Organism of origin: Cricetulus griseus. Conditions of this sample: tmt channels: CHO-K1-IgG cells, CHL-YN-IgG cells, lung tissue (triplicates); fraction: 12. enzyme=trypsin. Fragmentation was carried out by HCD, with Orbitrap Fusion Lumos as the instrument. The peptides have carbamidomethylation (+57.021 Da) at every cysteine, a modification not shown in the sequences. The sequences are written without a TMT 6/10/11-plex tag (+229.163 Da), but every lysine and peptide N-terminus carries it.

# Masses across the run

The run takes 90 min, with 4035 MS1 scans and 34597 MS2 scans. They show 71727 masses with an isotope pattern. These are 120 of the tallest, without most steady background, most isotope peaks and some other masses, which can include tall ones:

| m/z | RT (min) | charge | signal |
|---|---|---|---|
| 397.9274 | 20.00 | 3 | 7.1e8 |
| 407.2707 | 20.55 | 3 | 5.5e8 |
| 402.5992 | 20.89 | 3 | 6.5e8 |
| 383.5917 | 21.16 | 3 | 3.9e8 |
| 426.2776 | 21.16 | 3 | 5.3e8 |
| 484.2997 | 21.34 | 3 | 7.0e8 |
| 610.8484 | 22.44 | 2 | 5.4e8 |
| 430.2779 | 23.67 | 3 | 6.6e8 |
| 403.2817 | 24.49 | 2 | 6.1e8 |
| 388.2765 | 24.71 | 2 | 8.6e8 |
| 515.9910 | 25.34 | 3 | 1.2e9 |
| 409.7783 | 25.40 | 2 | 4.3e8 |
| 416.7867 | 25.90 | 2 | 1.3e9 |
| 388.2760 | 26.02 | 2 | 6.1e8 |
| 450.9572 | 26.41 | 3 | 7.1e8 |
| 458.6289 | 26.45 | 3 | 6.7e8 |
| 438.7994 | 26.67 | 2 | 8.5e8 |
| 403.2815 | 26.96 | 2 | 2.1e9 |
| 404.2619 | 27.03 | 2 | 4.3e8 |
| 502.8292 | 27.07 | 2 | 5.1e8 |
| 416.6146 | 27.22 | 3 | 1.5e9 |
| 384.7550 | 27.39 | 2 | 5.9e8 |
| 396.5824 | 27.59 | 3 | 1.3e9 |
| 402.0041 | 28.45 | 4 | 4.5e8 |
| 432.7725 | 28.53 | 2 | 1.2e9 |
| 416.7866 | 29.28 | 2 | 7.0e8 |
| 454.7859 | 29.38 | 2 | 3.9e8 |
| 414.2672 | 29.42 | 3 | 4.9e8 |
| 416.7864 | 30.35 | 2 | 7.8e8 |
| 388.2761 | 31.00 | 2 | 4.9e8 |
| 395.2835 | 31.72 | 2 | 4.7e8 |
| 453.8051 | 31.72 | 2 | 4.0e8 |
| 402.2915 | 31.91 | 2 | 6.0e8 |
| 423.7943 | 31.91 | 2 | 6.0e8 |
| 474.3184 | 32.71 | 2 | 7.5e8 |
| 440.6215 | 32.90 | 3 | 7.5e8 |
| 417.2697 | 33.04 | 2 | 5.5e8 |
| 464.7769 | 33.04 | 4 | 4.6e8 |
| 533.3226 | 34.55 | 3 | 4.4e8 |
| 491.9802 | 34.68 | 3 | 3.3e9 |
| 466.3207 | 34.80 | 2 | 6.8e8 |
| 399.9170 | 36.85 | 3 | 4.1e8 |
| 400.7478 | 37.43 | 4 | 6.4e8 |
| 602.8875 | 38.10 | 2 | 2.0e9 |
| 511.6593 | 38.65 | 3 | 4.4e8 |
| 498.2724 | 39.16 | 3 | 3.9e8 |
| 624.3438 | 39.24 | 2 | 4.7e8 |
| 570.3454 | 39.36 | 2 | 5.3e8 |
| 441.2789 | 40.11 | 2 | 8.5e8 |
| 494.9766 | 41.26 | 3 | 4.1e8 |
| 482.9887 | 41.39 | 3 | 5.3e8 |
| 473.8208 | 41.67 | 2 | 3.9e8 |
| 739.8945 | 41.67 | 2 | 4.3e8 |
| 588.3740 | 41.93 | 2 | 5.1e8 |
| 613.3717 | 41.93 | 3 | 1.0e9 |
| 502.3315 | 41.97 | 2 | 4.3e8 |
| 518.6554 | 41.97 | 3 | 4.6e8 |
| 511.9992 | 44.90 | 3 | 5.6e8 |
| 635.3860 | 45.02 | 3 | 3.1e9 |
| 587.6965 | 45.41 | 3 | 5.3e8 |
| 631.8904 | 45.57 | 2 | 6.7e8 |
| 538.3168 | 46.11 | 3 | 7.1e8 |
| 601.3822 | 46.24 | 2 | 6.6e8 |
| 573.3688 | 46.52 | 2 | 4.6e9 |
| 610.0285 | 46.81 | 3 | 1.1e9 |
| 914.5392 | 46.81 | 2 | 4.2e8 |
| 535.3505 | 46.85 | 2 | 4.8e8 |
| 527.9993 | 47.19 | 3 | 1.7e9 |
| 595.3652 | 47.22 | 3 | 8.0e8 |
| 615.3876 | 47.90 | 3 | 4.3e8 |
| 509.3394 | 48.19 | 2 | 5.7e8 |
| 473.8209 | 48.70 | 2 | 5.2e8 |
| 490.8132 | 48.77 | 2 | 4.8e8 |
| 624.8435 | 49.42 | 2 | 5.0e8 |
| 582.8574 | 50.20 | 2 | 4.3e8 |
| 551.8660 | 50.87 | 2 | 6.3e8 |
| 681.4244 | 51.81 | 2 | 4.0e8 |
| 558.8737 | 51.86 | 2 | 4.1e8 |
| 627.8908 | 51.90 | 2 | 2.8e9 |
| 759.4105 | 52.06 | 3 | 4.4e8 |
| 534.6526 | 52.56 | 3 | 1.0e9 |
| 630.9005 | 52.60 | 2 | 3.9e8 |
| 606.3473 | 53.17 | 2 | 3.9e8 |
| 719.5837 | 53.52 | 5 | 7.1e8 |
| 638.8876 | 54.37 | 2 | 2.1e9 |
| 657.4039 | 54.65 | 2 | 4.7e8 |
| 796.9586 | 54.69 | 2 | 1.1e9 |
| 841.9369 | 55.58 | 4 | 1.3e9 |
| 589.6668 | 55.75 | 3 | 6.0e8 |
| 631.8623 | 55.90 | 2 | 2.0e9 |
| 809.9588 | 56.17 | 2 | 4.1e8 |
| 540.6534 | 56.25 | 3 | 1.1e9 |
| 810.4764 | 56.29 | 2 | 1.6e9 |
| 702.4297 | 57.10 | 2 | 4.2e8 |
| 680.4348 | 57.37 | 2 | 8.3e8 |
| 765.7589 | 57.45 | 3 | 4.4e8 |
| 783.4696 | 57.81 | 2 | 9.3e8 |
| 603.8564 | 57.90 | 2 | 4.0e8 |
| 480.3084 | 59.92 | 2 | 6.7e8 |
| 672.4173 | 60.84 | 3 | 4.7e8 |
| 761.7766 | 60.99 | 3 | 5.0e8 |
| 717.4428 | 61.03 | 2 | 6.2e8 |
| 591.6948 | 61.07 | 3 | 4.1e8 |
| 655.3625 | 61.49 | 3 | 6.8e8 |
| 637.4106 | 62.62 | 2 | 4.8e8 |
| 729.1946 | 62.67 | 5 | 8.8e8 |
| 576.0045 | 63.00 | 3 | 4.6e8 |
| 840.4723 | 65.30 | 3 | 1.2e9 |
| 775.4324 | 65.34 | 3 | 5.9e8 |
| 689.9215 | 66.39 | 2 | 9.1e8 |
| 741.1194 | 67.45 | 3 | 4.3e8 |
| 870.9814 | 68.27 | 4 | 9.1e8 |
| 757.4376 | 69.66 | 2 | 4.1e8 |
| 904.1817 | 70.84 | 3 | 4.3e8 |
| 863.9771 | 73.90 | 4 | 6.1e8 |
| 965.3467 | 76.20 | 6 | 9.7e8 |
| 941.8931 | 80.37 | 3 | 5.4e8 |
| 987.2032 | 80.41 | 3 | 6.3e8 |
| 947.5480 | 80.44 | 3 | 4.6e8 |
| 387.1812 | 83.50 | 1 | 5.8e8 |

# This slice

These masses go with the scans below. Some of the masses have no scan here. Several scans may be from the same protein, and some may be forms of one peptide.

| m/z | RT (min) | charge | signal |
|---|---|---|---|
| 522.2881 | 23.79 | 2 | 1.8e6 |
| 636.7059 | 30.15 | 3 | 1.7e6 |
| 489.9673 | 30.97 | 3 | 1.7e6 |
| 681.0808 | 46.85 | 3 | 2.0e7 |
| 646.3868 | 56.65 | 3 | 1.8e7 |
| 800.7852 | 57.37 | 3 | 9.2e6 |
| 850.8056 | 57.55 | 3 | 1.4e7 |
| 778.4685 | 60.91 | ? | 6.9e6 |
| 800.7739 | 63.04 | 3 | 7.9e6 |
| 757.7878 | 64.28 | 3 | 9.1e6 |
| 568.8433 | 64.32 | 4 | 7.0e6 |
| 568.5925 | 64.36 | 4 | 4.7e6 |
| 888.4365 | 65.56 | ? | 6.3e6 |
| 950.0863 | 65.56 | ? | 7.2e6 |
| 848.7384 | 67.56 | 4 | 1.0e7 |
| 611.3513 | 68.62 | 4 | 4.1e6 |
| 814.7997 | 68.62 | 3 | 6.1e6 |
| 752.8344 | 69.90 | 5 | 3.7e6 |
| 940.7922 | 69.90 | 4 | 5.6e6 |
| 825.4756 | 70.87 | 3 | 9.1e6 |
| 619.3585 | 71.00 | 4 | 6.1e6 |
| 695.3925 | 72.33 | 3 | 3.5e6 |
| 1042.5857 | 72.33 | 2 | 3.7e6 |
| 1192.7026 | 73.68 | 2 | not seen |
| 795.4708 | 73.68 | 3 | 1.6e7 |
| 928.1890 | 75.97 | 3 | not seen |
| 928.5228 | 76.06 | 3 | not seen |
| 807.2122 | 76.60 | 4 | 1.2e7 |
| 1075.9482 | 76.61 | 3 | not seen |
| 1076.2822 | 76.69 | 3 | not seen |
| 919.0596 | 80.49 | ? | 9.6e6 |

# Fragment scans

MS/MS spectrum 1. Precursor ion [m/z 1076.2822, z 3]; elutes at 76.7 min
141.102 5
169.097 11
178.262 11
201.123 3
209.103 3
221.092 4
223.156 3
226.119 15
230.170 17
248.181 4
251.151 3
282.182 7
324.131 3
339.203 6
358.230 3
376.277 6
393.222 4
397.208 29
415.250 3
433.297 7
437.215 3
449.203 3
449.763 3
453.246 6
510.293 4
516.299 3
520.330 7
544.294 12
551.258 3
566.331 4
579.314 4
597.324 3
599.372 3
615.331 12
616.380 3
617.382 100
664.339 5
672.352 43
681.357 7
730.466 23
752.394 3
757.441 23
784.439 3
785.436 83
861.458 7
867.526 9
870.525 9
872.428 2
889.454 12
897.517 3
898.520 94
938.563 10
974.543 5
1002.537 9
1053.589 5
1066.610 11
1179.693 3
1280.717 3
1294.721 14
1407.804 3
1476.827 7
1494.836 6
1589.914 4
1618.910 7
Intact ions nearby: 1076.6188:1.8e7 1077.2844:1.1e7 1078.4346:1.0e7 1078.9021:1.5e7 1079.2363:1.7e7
Leading candidate: GAGEAGLLPALDLSIPQLNLDAHLPSGK selected as M+1, firm, 99%
Interpreted peaks: 141.10: int PA-CO, 169.10: int PA, 201.12: int LS, 209.10: int AH, 223.16: int HL-CO, 226.12: int PQ, 230.17: intact tag, 251.15: int HL, 282.18: int LPA, 324.13: int DAH, 339.20: int IPQ, 358.23: b2, 376.28: y1, 397.21: int PALD, 415.25: b3, 433.30: y2, 437.22: int LDAH, 453.25: int PQLN, 510.29: int PALDL, 516.30: a4, 520.33: y3, 544.29: b4, 566.33: int PQLNL, 597.32: b5-H2O, 599.37: y4-H2O, 615.33: b5, 617.38: y4, 672.35: b6, 681.36: int PQLNLD, 730.47: y5, 757.44: a7, 785.44: b7, 867.53: y6, 870.53: a8, 898.52: b8, 938.56: y7, 1053.59: y8, 1066.61: b10, 1179.69: b11, 1280.72: y10, 1294.72: b12, 1407.80: b13, 1476.83: b14-H2O, 1494.84: b14, 1589.91: b15-H2O, 1618.91: y13

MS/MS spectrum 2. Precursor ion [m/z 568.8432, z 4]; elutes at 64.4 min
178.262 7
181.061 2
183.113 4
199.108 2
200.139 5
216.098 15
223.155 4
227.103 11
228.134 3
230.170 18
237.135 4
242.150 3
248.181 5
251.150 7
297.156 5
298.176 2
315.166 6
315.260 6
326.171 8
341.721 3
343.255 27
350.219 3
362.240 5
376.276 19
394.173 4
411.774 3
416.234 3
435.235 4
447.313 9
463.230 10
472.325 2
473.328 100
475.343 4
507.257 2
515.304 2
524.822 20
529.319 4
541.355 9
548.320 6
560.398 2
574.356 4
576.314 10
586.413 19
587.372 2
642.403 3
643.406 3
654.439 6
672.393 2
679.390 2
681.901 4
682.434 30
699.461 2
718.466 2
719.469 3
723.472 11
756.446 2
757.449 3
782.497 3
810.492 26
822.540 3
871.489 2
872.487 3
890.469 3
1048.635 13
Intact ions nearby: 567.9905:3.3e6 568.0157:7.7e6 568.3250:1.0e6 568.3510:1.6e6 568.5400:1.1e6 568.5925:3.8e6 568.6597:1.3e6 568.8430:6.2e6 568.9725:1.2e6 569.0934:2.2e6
Leading candidate: LPEIQVSQVPEVHLPK selected as M+1, firm, 99%
Interpreted peaks: 199.11: int PE-CO, 200.14: int QV-CO, 216.10: int SQ, 223.16: int HL-CO, 227.10: int PE, 228.13: int QV, 230.17: intact tag, 237.14: int VH, 242.15: int IQ, 251.15: int HL, 297.16: int QVS-H2O, 315.17: int QVS, 315.26: a1, 326.17: int VPE, 343.26: b1, 350.22: y7+++, 362.24: y4++, 376.28: y1, 411.77: y5++, 463.23: int PEVH, 473.33: y2, 524.82: y7++, 541.36: a3, 574.36: y8++, 576.31: int PEVHL, 586.41: y3, 654.44: a4, 681.90: y10++, 682.43: b4, 723.47: y4, 782.50: a5, 810.49: b5, 822.54: y5, 1048.64: y7

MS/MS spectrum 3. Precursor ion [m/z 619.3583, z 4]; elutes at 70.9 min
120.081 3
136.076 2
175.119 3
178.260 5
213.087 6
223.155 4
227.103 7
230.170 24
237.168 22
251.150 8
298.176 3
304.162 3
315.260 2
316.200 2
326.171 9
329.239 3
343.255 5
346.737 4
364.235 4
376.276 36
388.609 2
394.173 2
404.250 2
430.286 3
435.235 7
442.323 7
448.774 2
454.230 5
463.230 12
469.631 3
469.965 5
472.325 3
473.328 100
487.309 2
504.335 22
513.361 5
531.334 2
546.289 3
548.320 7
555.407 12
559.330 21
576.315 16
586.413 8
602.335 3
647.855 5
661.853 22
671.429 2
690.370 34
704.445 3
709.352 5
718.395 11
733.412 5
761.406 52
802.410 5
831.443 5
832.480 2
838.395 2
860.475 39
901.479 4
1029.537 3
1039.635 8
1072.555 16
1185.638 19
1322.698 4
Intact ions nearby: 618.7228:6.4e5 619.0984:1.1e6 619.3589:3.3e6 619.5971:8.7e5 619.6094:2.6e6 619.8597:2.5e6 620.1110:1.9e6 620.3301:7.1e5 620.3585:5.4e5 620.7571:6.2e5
Leading candidate: ISEMAVPDLHLPEVQLPK, firm, 99%
Interpreted peaks: 213.09: int PD, 223.16: int LH-CO, 227.10: int PE, 230.17: intact tag, 237.17: y2++, 251.15: int LH, 315.26: a1, 326.17: int PDL, 343.26: b1, 364.24: int LHL, 376.28: y1, 430.29: b2, 454.23: int PEVQ, 463.23: int PDLH, 473.33: y2, 531.33: a3, 559.33: b3, 576.32: int PDLHL, 586.41: y3, 661.85: b10++, 690.37: b4, 718.40: b11++, 733.41: a5, 761.41: b5, 831.44: b13++, 832.48: a6, 860.48: b6, 1039.64: y7, 1072.56: b8, 1185.64: b9, 1322.70: b10

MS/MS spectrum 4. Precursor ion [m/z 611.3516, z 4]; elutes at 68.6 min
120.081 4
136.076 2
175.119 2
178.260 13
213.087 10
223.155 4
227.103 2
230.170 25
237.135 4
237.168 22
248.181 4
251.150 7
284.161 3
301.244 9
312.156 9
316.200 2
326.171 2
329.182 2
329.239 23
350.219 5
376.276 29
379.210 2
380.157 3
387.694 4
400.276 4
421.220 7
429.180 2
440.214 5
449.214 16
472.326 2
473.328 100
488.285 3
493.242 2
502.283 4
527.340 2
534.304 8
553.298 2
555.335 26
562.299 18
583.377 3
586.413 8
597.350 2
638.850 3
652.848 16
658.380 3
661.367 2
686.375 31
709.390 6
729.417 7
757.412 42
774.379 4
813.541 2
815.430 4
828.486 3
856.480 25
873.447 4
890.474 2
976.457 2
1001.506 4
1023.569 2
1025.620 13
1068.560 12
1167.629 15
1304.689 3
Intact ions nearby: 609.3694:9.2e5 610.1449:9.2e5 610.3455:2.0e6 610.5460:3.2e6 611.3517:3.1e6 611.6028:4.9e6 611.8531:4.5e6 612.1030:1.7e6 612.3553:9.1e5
Leading candidate: VPEMAVPDVHLPDVQLPK, firm, 99%
Interpreted peaks: 213.09: int PD, 223.16: int HL-CO, 227.10: int PE, 230.17: intact tag, 237.14: int VH, 237.17: y2++, 251.15: int HL, 301.24: a1, 312.16: int VPD, 326.17: int LPD, 329.24: b1, 350.22: int VHL, 376.28: y1, 429.18: int PEMA, 440.21: int PDVQ, 449.21: int PDVH, 473.33: y2, 527.34: a3, 553.30: int PDVQL, 555.34: b3, 562.30: int PDVHL, 586.41: y3, 652.85: b10++, 658.38: a4, 686.38: b4, 709.39: b11++, 729.42: a5, 757.41: b5, 813.54: y5, 815.43: b13++, 828.49: a6, 856.48: b6, 1025.62: y7, 1068.56: b8, 1167.63: b9, 1304.69: b10

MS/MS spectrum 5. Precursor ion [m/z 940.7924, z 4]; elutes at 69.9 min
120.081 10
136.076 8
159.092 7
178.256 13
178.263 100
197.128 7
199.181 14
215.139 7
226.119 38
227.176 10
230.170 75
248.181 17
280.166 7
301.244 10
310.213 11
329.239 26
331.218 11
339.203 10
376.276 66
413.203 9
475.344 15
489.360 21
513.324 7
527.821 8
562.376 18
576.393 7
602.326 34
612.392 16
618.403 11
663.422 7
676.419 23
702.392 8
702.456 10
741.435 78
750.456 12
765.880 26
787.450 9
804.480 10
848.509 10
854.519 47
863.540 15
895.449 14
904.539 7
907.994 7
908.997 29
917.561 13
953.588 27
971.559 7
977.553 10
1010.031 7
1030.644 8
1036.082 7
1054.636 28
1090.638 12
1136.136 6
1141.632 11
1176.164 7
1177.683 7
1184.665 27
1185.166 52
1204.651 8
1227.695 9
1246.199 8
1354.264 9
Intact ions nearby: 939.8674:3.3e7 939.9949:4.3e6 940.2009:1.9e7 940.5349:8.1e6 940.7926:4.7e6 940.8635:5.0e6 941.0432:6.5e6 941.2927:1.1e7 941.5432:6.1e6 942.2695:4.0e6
Leading candidate: VPSVEIVTPQLPTVEVEKEHLEMVEIK, firm, 99%
Interpreted peaks: 230.17: intact tag, 301.24: a1, 329.24: b1, 339.20: int PQL, 376.28: y1, 413.20: int PSVE, 489.36: y2, 513.32: b3, 612.39: b4, 618.40: y3, 741.44: b5, 848.51: y5, 854.52: b6, 953.59: b7, 971.56: y12++, 977.55: y6, 1036.08: y13++, 1054.64: b8, 1090.64: y7, 1136.14: y15++, 1184.67: y16++, 1185.17: y16++ isotope, 1227.70: y8

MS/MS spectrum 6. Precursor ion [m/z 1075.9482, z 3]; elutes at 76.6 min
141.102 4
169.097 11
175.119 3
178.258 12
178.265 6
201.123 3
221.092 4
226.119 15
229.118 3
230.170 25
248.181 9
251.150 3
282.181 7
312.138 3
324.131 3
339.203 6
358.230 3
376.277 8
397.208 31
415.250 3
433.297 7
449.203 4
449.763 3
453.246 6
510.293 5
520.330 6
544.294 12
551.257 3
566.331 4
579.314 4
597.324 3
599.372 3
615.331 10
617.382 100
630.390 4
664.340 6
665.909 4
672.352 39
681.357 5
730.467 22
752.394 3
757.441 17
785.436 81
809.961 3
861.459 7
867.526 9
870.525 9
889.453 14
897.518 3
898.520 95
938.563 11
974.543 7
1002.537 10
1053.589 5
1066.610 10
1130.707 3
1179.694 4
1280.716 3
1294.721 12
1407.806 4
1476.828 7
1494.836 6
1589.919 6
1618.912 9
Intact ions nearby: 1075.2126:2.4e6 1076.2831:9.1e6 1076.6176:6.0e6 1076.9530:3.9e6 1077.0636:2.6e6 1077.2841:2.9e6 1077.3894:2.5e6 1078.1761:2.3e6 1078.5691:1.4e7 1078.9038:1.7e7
Leading candidate: GAGEAGLLPALDLSIPQLNLDAHLPSGK, firm, 99%
Interpreted peaks: 141.10: int PA-CO, 169.10: int PA, 201.12: int LS, 226.12: int PQ, 229.12: int LD, 230.17: intact tag, 251.15: int HL, 282.18: int LPA, 324.13: int DAH, 339.20: int IPQ, 358.23: b2, 376.28: y1, 397.21: int PALD, 415.25: b3, 433.30: y2, 453.25: int PQLN, 510.29: int PALDL, 520.33: y3, 544.29: b4, 566.33: int PQLNL, 597.32: b5-H2O, 599.37: y4-H2O, 615.33: b5, 617.38: y4, 672.35: b6, 681.36: int PQLNLD, 730.47: y5, 757.44: a7, 785.44: b7, 809.96: y13++, 867.53: y6, 870.53: a8, 898.52: b8, 938.56: y7, 1053.59: y8, 1066.61: b10, 1179.69: b11, 1280.72: y10, 1294.72: b12, 1407.81: b13, 1476.83: b14-H2O, 1494.84: b14, 1589.92: b15-H2O, 1618.91: y13

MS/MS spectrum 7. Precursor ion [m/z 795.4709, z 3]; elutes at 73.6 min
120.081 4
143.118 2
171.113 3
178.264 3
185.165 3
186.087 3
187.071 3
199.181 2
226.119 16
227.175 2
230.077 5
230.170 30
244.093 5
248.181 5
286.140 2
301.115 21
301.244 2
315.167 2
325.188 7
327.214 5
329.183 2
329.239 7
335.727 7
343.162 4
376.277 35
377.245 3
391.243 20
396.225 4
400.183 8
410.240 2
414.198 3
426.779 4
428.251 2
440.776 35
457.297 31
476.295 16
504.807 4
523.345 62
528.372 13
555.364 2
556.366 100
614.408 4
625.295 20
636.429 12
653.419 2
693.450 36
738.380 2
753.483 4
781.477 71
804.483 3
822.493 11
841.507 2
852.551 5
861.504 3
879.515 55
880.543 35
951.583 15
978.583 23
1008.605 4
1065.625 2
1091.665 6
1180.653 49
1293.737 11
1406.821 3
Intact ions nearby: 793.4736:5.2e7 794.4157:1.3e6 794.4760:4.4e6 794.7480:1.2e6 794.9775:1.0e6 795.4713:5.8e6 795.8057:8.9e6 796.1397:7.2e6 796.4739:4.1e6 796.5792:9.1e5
Leading candidate: VQVPQVAGGDLLVGEGIFK, firm, 99%
Interpreted peaks: 120.08: Imm-F, 143.12: int VA-CO, 171.11: int VA, 186.09: int AGG, 187.07: int GE, 199.18: int LL-CO, 226.12: int PQ, 227.18: int LL, 230.08: int GGD, 230.17: intact tag, 244.09: int GEG, 286.14: int GDL, 301.12: int AGGD, 301.24: a1, 325.19: int QVP, 329.24: b1, 343.16: int GGDL, 376.28: y1, 396.23: int PQVA, 457.30: b2, 523.35: y2, 528.37: a3, 556.37: b3, 636.43: y3, 653.42: b4, 693.45: y4, 753.48: a5, 781.48: b5, 804.48: y5-H2O, 822.49: y5, 852.55: a6, 861.50: y6-H2O, 879.52: y6, 880.54: b6, 951.58: b7, 978.58: y7, 1008.61: b8, 1065.63: b9, 1091.67: y8, 1180.65: b10, 1293.74: b11, 1406.82: b12

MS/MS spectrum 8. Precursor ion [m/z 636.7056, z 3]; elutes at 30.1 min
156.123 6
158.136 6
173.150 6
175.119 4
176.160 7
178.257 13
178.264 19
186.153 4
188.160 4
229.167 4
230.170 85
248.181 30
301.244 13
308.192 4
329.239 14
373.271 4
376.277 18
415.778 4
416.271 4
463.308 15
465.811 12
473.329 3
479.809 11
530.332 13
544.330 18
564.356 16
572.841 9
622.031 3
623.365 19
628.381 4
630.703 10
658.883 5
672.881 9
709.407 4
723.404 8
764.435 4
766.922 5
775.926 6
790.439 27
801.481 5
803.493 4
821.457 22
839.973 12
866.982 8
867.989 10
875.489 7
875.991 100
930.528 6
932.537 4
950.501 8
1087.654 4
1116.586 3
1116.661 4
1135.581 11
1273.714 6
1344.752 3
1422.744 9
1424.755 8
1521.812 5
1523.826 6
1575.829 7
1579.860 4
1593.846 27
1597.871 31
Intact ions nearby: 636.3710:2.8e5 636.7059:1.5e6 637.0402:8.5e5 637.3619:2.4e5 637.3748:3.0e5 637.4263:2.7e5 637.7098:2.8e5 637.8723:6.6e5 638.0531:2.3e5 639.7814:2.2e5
Leading candidate: VSKGQEGEATSK, firm, 99%
Interpreted peaks: 230.17: intact tag, 301.24: a1, 329.24: b1, 376.28: y1, 415.78: b4++, 416.27: b2, 463.31: y2, 479.81: b5++, 544.33: b6++, 564.36: y3, 572.84: b7++, 630.70: prec-H2O+++, 672.88: b9++, 723.40: b10++, 764.44: y5, 766.92: b11++, 790.44: y11++, 821.46: y6, 950.50: y7, 1087.65: b6, 1135.58: y9, 1273.71: b8, 1344.75: b9, 1579.86: y11

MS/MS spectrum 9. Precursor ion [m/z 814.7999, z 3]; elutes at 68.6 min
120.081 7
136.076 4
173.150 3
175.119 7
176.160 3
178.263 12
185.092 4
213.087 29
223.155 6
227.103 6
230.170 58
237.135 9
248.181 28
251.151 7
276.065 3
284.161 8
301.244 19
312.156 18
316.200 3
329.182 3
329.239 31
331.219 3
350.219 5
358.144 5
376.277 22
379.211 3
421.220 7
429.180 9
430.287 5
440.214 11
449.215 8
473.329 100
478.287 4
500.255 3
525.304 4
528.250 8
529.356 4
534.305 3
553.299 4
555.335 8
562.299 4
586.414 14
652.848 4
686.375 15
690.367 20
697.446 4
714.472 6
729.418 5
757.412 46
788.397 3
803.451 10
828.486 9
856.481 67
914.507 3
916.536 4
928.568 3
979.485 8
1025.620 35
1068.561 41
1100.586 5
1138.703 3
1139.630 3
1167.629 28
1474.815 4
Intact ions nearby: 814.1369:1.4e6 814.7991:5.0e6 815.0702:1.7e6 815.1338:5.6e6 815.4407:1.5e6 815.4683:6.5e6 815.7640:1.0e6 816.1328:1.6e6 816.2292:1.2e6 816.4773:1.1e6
Same neutral mass as scan 4, at another charge and at about the same time. The peaks in common include scan 4's b6, b8, b9, b10++, y1, y2, y3 and y7.
Leading candidate: VPEMAVPDVHLPDVQLPK, firm, 99%
Interpreted peaks: 185.09: int PD-CO, 213.09: int PD, 223.16: int HL-CO, 227.10: int PE, 230.17: intact tag, 237.14: int VH, 251.15: int HL, 301.24: a1, 312.16: int VPD, 329.24: b1, 350.22: int VHL, 358.14: int PEM, 376.28: y1, 429.18: int PEMA, 440.21: int PDVQ, 449.22: int PDVH, 473.33: y2, 528.25: int PEMAV, 553.30: int PDVQL, 555.34: b3, 562.30: int PDVHL, 586.41: y3, 652.85: b10++, 686.38: b4, 697.45: y4-NH3, 714.47: y4, 729.42: a5, 757.41: b5, 828.49: a6, 856.48: b6, 928.57: y6, 1025.62: y7, 1068.56: b8, 1138.70: y8, 1139.63: a9, 1167.63: b9

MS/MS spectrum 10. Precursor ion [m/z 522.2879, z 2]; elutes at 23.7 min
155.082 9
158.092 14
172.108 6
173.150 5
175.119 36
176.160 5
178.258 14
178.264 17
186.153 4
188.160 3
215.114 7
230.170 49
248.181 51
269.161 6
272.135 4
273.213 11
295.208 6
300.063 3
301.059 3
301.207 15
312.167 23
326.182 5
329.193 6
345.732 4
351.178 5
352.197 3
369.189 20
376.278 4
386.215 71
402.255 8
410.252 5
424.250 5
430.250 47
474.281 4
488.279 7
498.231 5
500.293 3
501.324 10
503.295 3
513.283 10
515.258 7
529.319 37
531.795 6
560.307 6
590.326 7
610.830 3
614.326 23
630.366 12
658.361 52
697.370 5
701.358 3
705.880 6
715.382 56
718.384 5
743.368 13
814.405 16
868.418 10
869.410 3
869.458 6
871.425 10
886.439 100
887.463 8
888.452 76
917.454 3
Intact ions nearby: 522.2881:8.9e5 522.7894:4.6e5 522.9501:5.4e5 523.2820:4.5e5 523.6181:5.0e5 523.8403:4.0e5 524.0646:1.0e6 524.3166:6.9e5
Leading candidate: AEVEGPGR, firm, 99%
Interpreted peaks: 155.08: int GP, 158.09: y1-NH3, 175.12: y1, 215.11: y2-NH3, 230.17: intact tag, 273.21: a1, 301.21: b1, 312.17: y3-NH3, 329.19: y3, 369.19: y4-NH3, 386.22: y4, 402.26: a2, 430.25: b2, 498.23: y5-NH3, 501.32: a3, 513.28: prec-H2O++, 515.26: y5, 529.32: b3, 614.33: y6, 630.37: a4, 658.36: b4, 697.37: b5-H2O, 715.38: b5, 743.37: y7, 869.46: b7

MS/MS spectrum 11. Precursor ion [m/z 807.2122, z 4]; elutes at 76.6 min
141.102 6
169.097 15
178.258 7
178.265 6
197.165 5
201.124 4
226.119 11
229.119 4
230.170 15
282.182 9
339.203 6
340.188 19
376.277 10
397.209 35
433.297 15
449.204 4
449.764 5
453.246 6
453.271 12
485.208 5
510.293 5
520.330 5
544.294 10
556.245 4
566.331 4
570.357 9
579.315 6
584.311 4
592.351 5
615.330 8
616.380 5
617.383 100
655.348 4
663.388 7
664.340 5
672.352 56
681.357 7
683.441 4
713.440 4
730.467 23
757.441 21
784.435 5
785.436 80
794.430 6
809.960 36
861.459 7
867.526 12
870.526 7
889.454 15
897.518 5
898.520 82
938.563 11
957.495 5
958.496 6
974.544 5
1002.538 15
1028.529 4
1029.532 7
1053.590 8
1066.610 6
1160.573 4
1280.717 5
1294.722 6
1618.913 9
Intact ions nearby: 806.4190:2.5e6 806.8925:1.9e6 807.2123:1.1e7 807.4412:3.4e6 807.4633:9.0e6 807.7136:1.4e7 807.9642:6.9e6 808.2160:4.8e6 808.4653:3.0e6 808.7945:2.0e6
Same neutral mass as scan 6, in a different charge state and at about the same time. Shared peaks include that scan's y4, y5, y6, y7, y8, y10, y13 and y13++.
Leading candidate: GAGEAGLLPALDLSIPQLNLDAHLPSGK, firm, 99%
Interpreted peaks: 141.10: int PA-CO, 169.10: int PA, 201.12: int LS, 226.12: int PQ, 229.12: int LD, 230.17: intact tag, 282.18: int LPA, 339.20: int IPQ, 376.28: y1, 397.21: int PALD, 433.30: y2, 453.25: int PQLN, 510.29: int PALDL, 520.33: y3, 544.29: b4, 566.33: int PQLNL, 615.33: b5, 617.38: y4, 672.35: b6, 681.36: int PQLNLD, 713.44: y5-NH3, 730.47: y5, 757.44: a7, 785.44: b7, 809.96: y13++, 867.53: y6, 870.53: a8, 898.52: b8, 938.56: y7, 1053.59: y8, 1066.61: b10, 1280.72: y10, 1294.72: b12, 1618.91: y13

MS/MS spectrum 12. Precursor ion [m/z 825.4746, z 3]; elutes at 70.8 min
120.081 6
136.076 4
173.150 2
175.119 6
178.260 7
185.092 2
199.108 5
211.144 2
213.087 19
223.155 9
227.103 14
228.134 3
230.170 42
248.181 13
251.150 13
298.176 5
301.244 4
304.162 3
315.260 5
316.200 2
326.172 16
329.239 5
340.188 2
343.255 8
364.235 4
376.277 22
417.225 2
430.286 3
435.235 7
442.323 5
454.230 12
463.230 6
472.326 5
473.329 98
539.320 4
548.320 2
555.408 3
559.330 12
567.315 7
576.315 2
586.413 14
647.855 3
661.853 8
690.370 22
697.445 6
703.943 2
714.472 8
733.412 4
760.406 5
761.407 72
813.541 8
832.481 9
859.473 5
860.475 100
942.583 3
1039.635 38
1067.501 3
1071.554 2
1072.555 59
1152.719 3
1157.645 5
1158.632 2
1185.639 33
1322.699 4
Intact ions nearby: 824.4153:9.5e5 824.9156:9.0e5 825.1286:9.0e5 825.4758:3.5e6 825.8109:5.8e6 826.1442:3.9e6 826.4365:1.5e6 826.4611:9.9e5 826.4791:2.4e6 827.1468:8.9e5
The same neutral mass as scan 3, at another charge and at about the same time. Recurring here: scan 3's b8, b9, b10, b10++, y1, y2, y3 and y7.
Leading candidate: ISEMAVPDLHLPEVQLPK, firm, 99%
Interpreted peaks: 185.09: int PD-CO, 199.11: int PE-CO, 211.14: int LP, 213.09: int PD, 223.16: int LH-CO, 227.10: int PE, 228.13: int VQ, 230.17: intact tag, 251.15: int LH, 315.26: a1, 326.17: int PDL, 340.19: int LPE, 343.26: b1, 364.24: int LHL, 376.28: y1, 430.29: b2, 454.23: int PEVQ, 463.23: int PDLH, 473.33: y2, 559.33: b3, 567.32: int PEVQL, 576.32: int PDLHL, 586.41: y3, 661.85: b10++, 690.37: b4, 697.45: y4-NH3, 714.47: y4, 733.41: a5, 761.41: b5, 813.54: y5, 832.48: a6, 860.48: b6, 942.58: y6, 1039.64: y7, 1072.56: b8, 1152.72: y8, 1157.65: a9, 1185.64: b9, 1322.70: b10

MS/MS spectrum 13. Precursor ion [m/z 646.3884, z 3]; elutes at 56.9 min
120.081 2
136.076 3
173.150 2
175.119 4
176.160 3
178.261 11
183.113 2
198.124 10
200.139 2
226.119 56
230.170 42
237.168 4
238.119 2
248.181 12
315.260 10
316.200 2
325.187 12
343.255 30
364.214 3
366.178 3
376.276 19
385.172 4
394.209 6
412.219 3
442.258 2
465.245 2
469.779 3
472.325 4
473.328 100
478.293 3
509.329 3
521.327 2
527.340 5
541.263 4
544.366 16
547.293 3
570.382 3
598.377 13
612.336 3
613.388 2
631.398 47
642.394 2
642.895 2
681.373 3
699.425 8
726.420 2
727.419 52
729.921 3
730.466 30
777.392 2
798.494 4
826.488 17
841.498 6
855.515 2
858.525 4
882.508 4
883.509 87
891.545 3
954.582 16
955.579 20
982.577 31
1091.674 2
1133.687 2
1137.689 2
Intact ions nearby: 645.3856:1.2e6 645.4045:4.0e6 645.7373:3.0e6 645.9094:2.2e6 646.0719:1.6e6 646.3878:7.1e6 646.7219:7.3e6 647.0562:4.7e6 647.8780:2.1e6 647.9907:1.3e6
Leading candidate: LPSAEVGVPQVSAPK, firm, 99%
Interpreted peaks: 198.12: int PQ-CO, 226.12: int PQ, 230.17: intact tag, 237.17: y2++, 315.26: a1, 316.20: y4++, 325.19: int VPQ, 343.26: b1, 376.28: y1, 385.17: int PSAE, 412.22: int PQVS, 469.78: y7-NH3++, 473.33: y2, 478.29: y7++, 509.33: b3-H2O, 527.34: b3, 541.26: int PSAEVG, 544.37: y3, 570.38: a4, 598.38: b4, 613.39: y4-H2O, 631.40: y4, 699.43: a5, 727.42: b5, 730.47: y5, 798.49: a6, 826.49: b6, 841.50: y6-NH3, 855.52: a7, 858.53: y6, 883.51: b7, 954.58: a8, 955.58: y7, 982.58: b8

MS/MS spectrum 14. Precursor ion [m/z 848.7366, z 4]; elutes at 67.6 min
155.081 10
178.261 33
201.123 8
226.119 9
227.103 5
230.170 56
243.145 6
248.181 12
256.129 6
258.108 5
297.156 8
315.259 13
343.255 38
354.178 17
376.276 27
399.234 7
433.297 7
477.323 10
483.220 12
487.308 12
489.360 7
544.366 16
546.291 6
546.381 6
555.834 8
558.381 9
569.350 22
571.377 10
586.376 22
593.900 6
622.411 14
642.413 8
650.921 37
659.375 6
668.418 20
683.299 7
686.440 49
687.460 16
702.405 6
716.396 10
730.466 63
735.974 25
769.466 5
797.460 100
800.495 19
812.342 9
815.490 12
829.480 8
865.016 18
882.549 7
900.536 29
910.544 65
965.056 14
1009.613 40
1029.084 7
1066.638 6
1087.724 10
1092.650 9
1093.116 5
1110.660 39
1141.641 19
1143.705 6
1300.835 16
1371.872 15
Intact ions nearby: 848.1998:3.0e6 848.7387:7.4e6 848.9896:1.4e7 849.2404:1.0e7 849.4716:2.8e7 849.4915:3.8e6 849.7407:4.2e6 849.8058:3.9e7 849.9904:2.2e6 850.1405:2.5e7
Leading candidate: IPEVELVTPGAQEAEEVAGGVKPSGLK, firm, 99%
Interpreted peaks: 155.08: int PG, 201.12: int VT, 226.12: int PGA, 227.10: int PE, 230.17: intact tag, 256.13: int TPG, 258.11: int QE, 315.26: a1, 343.26: b1, 354.18: int PGAQ, 376.28: y1, 483.22: int PGAQE, 489.36: y2, 544.37: y6++, 546.38: y3, 569.35: b3, 571.38: int GGVK, 593.90: y7++, 622.41: y8++, 642.41: y9-NH3++, 650.92: y9++, 668.42: b4, 686.44: y10++, 730.47: y5, 735.97: y11++, 769.47: a5, 797.46: b5, 800.50: y12++, 865.02: y13++, 882.55: a6, 900.54: y14++, 910.54: b6, 965.06: y15++, 1009.61: b7, 1029.08: y16++, 1087.72: y6, 1092.65: b8-H2O, 1093.12: y18++, 1110.66: b8, 1141.64: y19++, 1300.84: y9, 1371.87: y10

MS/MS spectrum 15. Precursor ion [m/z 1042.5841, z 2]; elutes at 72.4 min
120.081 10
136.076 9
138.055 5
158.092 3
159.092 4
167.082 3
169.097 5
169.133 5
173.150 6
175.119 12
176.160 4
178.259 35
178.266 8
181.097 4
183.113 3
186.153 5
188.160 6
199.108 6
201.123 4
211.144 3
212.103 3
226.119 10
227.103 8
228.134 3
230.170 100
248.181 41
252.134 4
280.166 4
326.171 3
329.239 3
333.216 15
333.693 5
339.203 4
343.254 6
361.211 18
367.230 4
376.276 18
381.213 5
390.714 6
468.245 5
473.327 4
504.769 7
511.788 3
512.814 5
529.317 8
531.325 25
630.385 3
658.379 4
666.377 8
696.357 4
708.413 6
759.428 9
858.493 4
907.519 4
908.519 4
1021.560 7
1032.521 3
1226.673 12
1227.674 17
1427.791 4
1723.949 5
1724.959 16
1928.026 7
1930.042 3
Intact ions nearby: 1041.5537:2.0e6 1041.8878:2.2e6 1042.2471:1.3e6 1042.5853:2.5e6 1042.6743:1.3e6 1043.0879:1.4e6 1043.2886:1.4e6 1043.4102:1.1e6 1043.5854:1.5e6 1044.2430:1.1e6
Leading candidate: MPTVTVPQLELDVGLSR, good, 90%
Interpreted peaks: 158.09: y1-NH3, 175.12: y1, 230.17: intact tag, 333.22: a1, 361.21: b1, 531.33: y5, 630.39: a4, 658.38: b4, 759.43: b5, 858.49: b6, 1226.67: y11, 1227.67: y11 isotope, 1723.95: y16

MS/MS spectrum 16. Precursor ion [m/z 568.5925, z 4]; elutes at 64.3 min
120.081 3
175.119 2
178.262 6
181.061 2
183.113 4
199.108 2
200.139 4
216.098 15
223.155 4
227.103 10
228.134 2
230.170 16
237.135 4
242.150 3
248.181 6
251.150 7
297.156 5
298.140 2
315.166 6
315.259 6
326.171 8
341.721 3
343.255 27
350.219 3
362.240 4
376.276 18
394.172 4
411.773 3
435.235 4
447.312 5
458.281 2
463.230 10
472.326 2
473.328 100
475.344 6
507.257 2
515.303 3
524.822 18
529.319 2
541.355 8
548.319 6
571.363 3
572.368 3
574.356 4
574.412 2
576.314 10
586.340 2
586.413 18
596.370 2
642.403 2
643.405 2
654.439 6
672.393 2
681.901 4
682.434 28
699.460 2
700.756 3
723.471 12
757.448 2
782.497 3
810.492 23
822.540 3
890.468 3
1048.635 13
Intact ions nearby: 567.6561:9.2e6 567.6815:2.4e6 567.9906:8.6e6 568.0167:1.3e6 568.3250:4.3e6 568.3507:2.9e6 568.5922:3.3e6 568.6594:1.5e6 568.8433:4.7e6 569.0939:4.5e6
Leading candidate: LPEIQVSQVPEVHLPK, firm, 99%
Interpreted peaks: 199.11: int PE-CO, 200.14: int QV-CO, 216.10: int SQ, 223.16: int HL-CO, 227.10: int PE, 228.13: int QV, 230.17: intact tag, 237.14: int VH, 242.15: int IQ, 251.15: int HL, 297.16: int QVS-H2O, 315.17: int QVS, 315.26: a1, 326.17: int VPE, 343.26: b1, 350.22: y7+++, 362.24: y4++, 376.28: y1, 411.77: y5++, 463.23: int PEVH, 473.33: y2, 524.82: y7++, 541.36: a3, 574.36: y8++, 576.31: int PEVHL, 586.41: y3, 654.44: a4, 681.90: y10++, 682.43: b4, 723.47: y4, 782.50: a5, 810.49: b5, 822.54: y5, 1048.64: y7

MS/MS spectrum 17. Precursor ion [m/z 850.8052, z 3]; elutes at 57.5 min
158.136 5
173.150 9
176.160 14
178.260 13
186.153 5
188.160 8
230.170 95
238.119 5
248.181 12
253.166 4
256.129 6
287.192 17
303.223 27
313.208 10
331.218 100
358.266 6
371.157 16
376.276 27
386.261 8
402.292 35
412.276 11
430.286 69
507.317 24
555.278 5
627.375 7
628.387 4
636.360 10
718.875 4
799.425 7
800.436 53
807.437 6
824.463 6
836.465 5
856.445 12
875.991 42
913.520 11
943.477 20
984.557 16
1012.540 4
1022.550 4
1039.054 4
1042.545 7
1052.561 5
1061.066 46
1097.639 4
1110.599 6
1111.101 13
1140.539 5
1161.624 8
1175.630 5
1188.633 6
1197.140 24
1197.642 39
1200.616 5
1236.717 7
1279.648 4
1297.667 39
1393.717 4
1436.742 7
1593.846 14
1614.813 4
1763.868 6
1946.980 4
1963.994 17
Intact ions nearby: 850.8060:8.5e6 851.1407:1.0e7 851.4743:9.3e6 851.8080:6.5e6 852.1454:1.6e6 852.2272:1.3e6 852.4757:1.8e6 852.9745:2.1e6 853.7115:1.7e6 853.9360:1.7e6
Leading candidate: TVPTGDLALRPGTVSGYEMK, firm, 99%
Interpreted peaks: 230.17: intact tag, 238.12: int PTG-H2O, 256.13: int PTG, 303.22: a1, 331.22: b1, 358.27: y1-H2O, 371.16: int PTGD, 376.28: y1, 402.29: a2, 412.28: b2-H2O, 430.29: b2, 507.32: y2, 555.28: int PTGDLA, 627.38: b10++, 628.39: b4, 636.36: y3, 718.88: y11-NH3++, 799.43: y4, 800.44: b6, 856.45: y5, 875.99: y14++, 913.52: b7, 943.48: y6, 984.56: b8, 1012.54: y17++, 1022.55: b18++, 1042.55: y7, 1052.56: y18-NH3++, 1061.07: y18++, 1097.64: b9, 1110.60: y19++, 1111.10: y19++ isotope, 1200.62: y9, 1236.72: b10-NH3, 1279.65: y10-H2O, 1297.67: y10, 1436.74: y11-NH3

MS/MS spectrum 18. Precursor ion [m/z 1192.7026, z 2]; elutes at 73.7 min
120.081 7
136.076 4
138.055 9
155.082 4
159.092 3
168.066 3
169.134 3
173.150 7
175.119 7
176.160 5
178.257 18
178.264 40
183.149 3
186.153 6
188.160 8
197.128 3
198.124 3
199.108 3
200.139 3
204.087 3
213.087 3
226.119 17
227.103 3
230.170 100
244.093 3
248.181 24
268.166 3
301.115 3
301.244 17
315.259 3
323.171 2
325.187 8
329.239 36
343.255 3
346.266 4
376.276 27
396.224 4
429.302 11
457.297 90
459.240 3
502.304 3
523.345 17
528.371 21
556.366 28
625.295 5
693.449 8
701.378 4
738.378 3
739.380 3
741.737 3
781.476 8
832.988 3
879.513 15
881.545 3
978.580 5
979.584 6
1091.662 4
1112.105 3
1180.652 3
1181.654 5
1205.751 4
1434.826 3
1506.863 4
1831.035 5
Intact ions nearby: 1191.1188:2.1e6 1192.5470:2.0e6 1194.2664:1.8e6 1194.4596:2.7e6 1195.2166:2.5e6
The same neutral mass as scan 7, in a different charge state and at about the same time. Recurring here: scan 7's b5, b10, y1, y2, y4, y6, y7 and y8.
Leading candidate: VQVPQVAGGDLLVGEGIFK, firm, 99%
Interpreted peaks: 120.08: Imm-F, 169.13: int VP-CO, 197.13: int VP, 198.12: int PQ-CO, 226.12: int PQ, 230.17: intact tag, 244.09: int GEG, 301.12: int AGGD, 301.24: a1, 325.19: int QVP, 329.24: b1, 376.28: y1, 396.22: int PQVA, 429.30: a2, 457.30: b2, 523.35: y2, 528.37: a3, 556.37: b3, 693.45: y4, 781.48: b5, 879.51: y6, 978.58: y7, 1091.66: y8, 1180.65: b10

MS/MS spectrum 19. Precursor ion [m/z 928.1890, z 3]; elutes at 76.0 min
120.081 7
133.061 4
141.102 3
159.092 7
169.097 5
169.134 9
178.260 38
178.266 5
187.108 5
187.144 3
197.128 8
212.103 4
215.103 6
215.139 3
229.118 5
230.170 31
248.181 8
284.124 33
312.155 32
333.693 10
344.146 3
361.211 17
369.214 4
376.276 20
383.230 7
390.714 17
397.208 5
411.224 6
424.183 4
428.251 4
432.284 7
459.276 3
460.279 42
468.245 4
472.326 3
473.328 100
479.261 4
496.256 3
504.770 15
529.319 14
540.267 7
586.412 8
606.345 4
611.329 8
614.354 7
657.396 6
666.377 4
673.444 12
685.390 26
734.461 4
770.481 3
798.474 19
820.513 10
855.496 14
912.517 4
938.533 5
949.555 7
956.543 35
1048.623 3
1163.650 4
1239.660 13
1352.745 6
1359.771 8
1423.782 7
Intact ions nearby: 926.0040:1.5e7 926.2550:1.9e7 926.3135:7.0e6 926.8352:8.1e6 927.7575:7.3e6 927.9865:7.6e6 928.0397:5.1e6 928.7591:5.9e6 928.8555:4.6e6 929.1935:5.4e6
Leading candidate: MVPGALGTPADLAPVDVEFSLPK, firm, 99%
Interpreted peaks: 120.08: Imm-F, 141.10: int PA-CO, 169.10: int PA, 169.13: int VP-CO, 187.11: int VD-CO, 197.13: int VP, 215.10: int VD, 229.12: int DL, 230.17: intact tag, 284.12: int PAD, 312.16: int PVD, 344.15: int DVE, 361.21: b1, 369.21: int LGTP, 376.28: y1, 397.21: int PADL, 411.22: int PVDV, 432.28: a2, 460.28: b2, 468.25: int PADLA, 473.33: y2, 540.27: int PVDVE, 586.41: y3, 614.35: b4, 657.40: a5, 673.44: y4, 685.39: b5, 770.48: a6, 798.47: b6, 820.51: y5, 855.50: b7, 938.53: b8-H2O, 949.56: y6, 956.54: b8, 1048.62: y7, 1163.65: y8, 1239.66: b11, 1352.75: b12, 1359.77: y10, 1423.78: b13

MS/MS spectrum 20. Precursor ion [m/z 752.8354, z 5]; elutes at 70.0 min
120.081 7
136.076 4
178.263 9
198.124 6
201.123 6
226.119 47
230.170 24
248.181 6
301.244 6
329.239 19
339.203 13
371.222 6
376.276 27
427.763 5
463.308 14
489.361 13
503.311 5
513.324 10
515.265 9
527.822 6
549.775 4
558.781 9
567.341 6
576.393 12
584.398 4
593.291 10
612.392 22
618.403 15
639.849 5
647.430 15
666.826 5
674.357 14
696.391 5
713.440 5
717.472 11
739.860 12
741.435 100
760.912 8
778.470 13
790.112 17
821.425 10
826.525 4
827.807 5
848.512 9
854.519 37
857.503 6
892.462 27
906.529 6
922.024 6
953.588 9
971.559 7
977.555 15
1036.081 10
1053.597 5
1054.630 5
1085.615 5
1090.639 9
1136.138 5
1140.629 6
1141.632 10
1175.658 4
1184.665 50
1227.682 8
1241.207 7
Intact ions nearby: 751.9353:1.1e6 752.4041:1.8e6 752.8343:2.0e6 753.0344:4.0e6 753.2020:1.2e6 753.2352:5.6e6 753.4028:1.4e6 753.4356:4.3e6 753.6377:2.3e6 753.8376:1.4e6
The same neutral mass as scan 5, in a different charge state and at about the same time. Recurring here: scan 5's y3, y5, y6, y7, y12++, y13++, y15++ and y16++.
Leading candidate: VPSVEIVTPQLPTVEVEKEHLEMVEIK, firm, 99%
Interpreted peaks: 198.12: int PQ-CO, 201.12: int VT, 226.12: int PQ, 230.17: intact tag, 301.24: a1, 329.24: b1, 339.20: int PQL, 376.28: y1, 489.36: y2, 513.32: b3, 584.40: a4, 612.39: b4, 618.40: y3, 713.44: a5, 717.47: y4, 741.44: b5, 790.11: y16+++, 826.53: a6, 827.81: y17+++, 848.51: y5, 854.52: b6, 857.50: y10++, 922.02: y11++, 953.59: b7, 971.56: y12++, 977.56: y6, 1036.08: y13++, 1054.63: b8, 1085.62: y14++, 1090.64: y7, 1136.14: y15++, 1175.66: y16-H2O++, 1184.67: y16++, 1241.21: y17++

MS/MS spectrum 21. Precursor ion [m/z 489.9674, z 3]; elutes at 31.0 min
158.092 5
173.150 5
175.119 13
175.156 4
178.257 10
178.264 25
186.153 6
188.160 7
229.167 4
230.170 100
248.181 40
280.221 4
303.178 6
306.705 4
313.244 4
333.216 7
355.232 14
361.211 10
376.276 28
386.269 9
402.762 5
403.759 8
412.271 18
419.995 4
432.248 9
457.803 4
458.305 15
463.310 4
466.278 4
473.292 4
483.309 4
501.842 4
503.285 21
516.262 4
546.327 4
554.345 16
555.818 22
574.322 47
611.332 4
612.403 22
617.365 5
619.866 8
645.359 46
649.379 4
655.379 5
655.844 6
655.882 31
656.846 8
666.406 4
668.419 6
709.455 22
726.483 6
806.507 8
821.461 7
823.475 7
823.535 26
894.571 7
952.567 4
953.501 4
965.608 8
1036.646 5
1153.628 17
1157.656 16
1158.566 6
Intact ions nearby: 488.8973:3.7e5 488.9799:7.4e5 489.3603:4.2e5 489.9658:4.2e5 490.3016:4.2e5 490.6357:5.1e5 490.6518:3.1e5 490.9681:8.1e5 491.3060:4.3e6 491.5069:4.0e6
Leading candidate: MAAAAPPPRK, firm, 99%
Interpreted peaks: 230.17: intact tag, 306.71: y3-NH3++, 333.22: a1, 355.23: y4-NH3++, 361.21: b1, 376.28: y1, 403.76: y5-NH3++, 412.27: y5++, 432.25: b2, 483.31: y7++, 503.29: b3, 546.33: a4, 554.35: y9++, 574.32: b4, 612.40: y3-NH3, 617.37: a5, 645.36: b5, 709.46: y4-NH3, 726.48: y4, 806.51: y5-NH3, 821.46: b7-H2O, 823.54: y5, 894.57: y6, 965.61: y7, 1036.65: y8

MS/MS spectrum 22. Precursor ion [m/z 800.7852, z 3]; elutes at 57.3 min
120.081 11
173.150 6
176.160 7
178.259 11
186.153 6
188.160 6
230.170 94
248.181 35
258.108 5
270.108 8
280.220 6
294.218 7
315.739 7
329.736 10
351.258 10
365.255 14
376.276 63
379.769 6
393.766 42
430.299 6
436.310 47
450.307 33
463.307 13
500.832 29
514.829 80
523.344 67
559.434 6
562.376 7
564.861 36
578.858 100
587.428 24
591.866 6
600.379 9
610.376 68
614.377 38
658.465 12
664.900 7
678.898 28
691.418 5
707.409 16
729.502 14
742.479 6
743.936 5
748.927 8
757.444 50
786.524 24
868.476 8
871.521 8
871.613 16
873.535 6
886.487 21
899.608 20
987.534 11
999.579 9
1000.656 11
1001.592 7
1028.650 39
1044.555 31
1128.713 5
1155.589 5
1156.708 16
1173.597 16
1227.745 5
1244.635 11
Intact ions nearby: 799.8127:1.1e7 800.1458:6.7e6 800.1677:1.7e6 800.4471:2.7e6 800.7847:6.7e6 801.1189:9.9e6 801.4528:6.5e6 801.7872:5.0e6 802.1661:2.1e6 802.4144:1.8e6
Leading candidate: KAAGLEQAEGTEFSFK, firm, 99%
Interpreted peaks: 120.08: Imm-F, 230.17: intact tag, 258.11: int EQ, 294.22: b1++, 329.74: b2++, 365.26: b3++, 376.28: y1, 393.77: b4++, 450.31: b5++, 514.83: b6++, 523.34: y2, 559.43: a1, 578.86: b7++, 587.43: b1, 610.38: y3, 614.38: b8++, 658.47: b2, 678.90: b9++, 707.41: b10++, 729.50: b3, 748.93: b11-H2O++, 757.44: y4, 786.52: b4, 868.48: y5-H2O, 871.61: a5, 886.49: y5, 899.61: b5, 987.53: y6, 1000.66: a6, 1028.65: b6, 1044.56: y7, 1128.71: a7, 1155.59: y8-H2O, 1156.71: b7, 1173.60: y8, 1227.75: b8, 1244.64: y9

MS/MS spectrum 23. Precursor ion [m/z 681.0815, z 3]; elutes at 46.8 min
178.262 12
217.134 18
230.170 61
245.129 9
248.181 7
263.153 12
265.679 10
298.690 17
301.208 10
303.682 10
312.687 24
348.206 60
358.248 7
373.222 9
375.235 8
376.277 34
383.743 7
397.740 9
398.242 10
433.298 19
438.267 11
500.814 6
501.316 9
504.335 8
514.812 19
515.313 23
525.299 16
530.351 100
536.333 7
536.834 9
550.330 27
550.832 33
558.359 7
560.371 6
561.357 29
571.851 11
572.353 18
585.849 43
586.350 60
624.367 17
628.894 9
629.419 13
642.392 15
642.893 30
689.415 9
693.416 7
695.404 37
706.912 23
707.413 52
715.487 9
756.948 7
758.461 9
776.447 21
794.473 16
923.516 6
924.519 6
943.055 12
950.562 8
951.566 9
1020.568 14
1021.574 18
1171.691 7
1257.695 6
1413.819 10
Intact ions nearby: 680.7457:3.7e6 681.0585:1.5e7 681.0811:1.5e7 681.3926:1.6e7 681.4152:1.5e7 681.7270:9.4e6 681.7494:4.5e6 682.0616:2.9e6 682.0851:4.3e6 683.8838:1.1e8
Leading candidate: AGKPSEAAIEVPGK, firm, 99%
Interpreted peaks: 230.17: intact tag, 265.68: y3++, 301.21: b1, 358.25: b3++, 376.28: y1, 433.30: y2, 514.81: b6++, 515.31: b6++ isotope, 530.35: y3, 550.33: b7++, 550.83: b7++ isotope, 585.85: b8++, 586.35: b8++ isotope, 629.42: y4, 642.39: b9++, 706.91: b10++, 715.49: b3, 758.46: y5

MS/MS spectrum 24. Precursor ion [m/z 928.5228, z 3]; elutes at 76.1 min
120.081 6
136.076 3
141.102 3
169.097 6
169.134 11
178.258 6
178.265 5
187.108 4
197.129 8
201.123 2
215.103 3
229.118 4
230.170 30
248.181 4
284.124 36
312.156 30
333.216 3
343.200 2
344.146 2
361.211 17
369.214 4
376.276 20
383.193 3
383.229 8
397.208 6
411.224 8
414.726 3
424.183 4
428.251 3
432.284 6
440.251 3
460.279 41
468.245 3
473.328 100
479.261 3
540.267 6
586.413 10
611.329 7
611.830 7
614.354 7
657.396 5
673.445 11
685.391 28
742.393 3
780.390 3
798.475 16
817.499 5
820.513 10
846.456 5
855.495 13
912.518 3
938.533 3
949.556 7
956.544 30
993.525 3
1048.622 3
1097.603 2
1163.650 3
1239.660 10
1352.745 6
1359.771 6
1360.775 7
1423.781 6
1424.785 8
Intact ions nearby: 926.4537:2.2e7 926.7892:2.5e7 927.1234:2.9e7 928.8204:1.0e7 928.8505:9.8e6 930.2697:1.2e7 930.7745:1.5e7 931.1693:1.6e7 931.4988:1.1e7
Leading candidate: MVPGALGTPADLAPVDVEFSLPK selected as M+1, firm, 99%
Interpreted peaks: 120.08: Imm-F, 141.10: int PA-CO, 169.10: int PA, 169.13: int VP-CO, 187.11: int VD-CO, 197.13: int VP, 201.12: int SL, 215.10: int VD, 229.12: int DL, 230.17: intact tag, 284.12: int PAD, 312.16: int PVD, 333.22: a1, 343.20: int ALGT, 344.15: int DVE, 361.21: b1, 369.21: int LGTP, 376.28: y1, 383.19: int APVD, 397.21: int PADL, 411.22: int PVDV, 432.28: a2, 460.28: b2, 468.25: int PADLA, 473.33: y2, 540.27: int PVDVE, 586.41: y3, 614.35: b4, 657.40: a5, 673.45: y4, 685.39: b5, 798.48: b6, 820.51: y5, 855.50: b7, 938.53: b8-H2O, 949.56: y6, 956.54: b8, 1048.62: y7, 1163.65: y8, 1239.66: b11, 1352.75: b12, 1359.77: y10, 1360.78: y10 isotope, 1423.78: b13, 1424.79: b13 isotope

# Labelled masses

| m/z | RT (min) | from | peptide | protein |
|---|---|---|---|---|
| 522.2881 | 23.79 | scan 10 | AEVEGPGR | Prx |
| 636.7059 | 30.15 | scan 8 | VSKGQEGEATSK | Prx |
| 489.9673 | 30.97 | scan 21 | MAAAAPPPRK | Prx |
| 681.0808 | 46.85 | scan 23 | AGKPSEAAIEVPGK | Prx |
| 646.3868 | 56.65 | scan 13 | LPSAEVGVPQVSAPK | Prx |
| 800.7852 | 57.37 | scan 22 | KAAGLEQAEGTEFSFK | Prx |
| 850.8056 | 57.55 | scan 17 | TVPTGDLALRPGTVSGYEMK | Prx |
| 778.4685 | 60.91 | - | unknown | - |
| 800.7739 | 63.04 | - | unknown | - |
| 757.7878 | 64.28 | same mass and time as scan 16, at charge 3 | LPEIQVSQVPEVHLPK | Prx |
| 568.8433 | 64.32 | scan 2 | LPEIQVSQVPEVHLPK selected as M+1 | Prx |
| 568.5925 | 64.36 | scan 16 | LPEIQVSQVPEVHLPK | Prx |
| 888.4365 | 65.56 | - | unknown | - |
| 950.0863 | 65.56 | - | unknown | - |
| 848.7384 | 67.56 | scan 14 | IPEVELVTPGAQEAEEVAGGVKPSGLK | Prx |
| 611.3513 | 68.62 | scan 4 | VPEMAVPDVHLPDVQLPK | Prx |
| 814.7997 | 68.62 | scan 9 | VPEMAVPDVHLPDVQLPK | Prx |
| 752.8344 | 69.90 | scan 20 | VPSVEIVTPQLPTVEVEKEHLEMVEIK | Prx |
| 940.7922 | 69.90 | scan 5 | VPSVEIVTPQLPTVEVEKEHLEMVEIK | Prx |
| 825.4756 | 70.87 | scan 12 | ISEMAVPDLHLPEVQLPK | Prx |
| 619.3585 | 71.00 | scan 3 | ISEMAVPDLHLPEVQLPK | Prx |
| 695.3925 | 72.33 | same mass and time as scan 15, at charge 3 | MPTVTVPQLELDVGLSR | Prx |
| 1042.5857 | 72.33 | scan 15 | MPTVTVPQLELDVGLSR | Prx |
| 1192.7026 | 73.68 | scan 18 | VQVPQVAGGDLLVGEGIFK | Prx |
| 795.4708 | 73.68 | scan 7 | VQVPQVAGGDLLVGEGIFK | Prx |
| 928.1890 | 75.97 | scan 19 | MVPGALGTPADLAPVDVEFSLPK | Prx |
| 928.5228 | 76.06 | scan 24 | MVPGALGTPADLAPVDVEFSLPK selected as M+1 | Prx |
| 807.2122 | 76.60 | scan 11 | GAGEAGLLPALDLSIPQLNLDAHLPSGK | Prx |
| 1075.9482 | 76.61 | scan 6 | GAGEAGLLPALDLSIPQLNLDAHLPSGK | Prx |
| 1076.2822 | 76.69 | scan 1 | GAGEAGLLPALDLSIPQLNLDAHLPSGK selected as M+1 | Prx |
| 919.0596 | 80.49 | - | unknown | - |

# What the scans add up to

- Scans 1, 2, 3, 4, 5, 6, 7, 8, 9, 10, 11, 12, 13, 14, 15, 16, 17, 18, 19, 20, 21, 22, 23 and 24: 16 peptides of Periaxin (Prx, A0A9J7GGT5). These scans cover residues 99-118, 140-162, 207-216, 241-255, 480-497, 511-528, 710-725, 740-755, 767-780, 850-876, 898-905, 931-958, 1048-1074, 1127-1162 and 1316-1327 of its 1388 residues.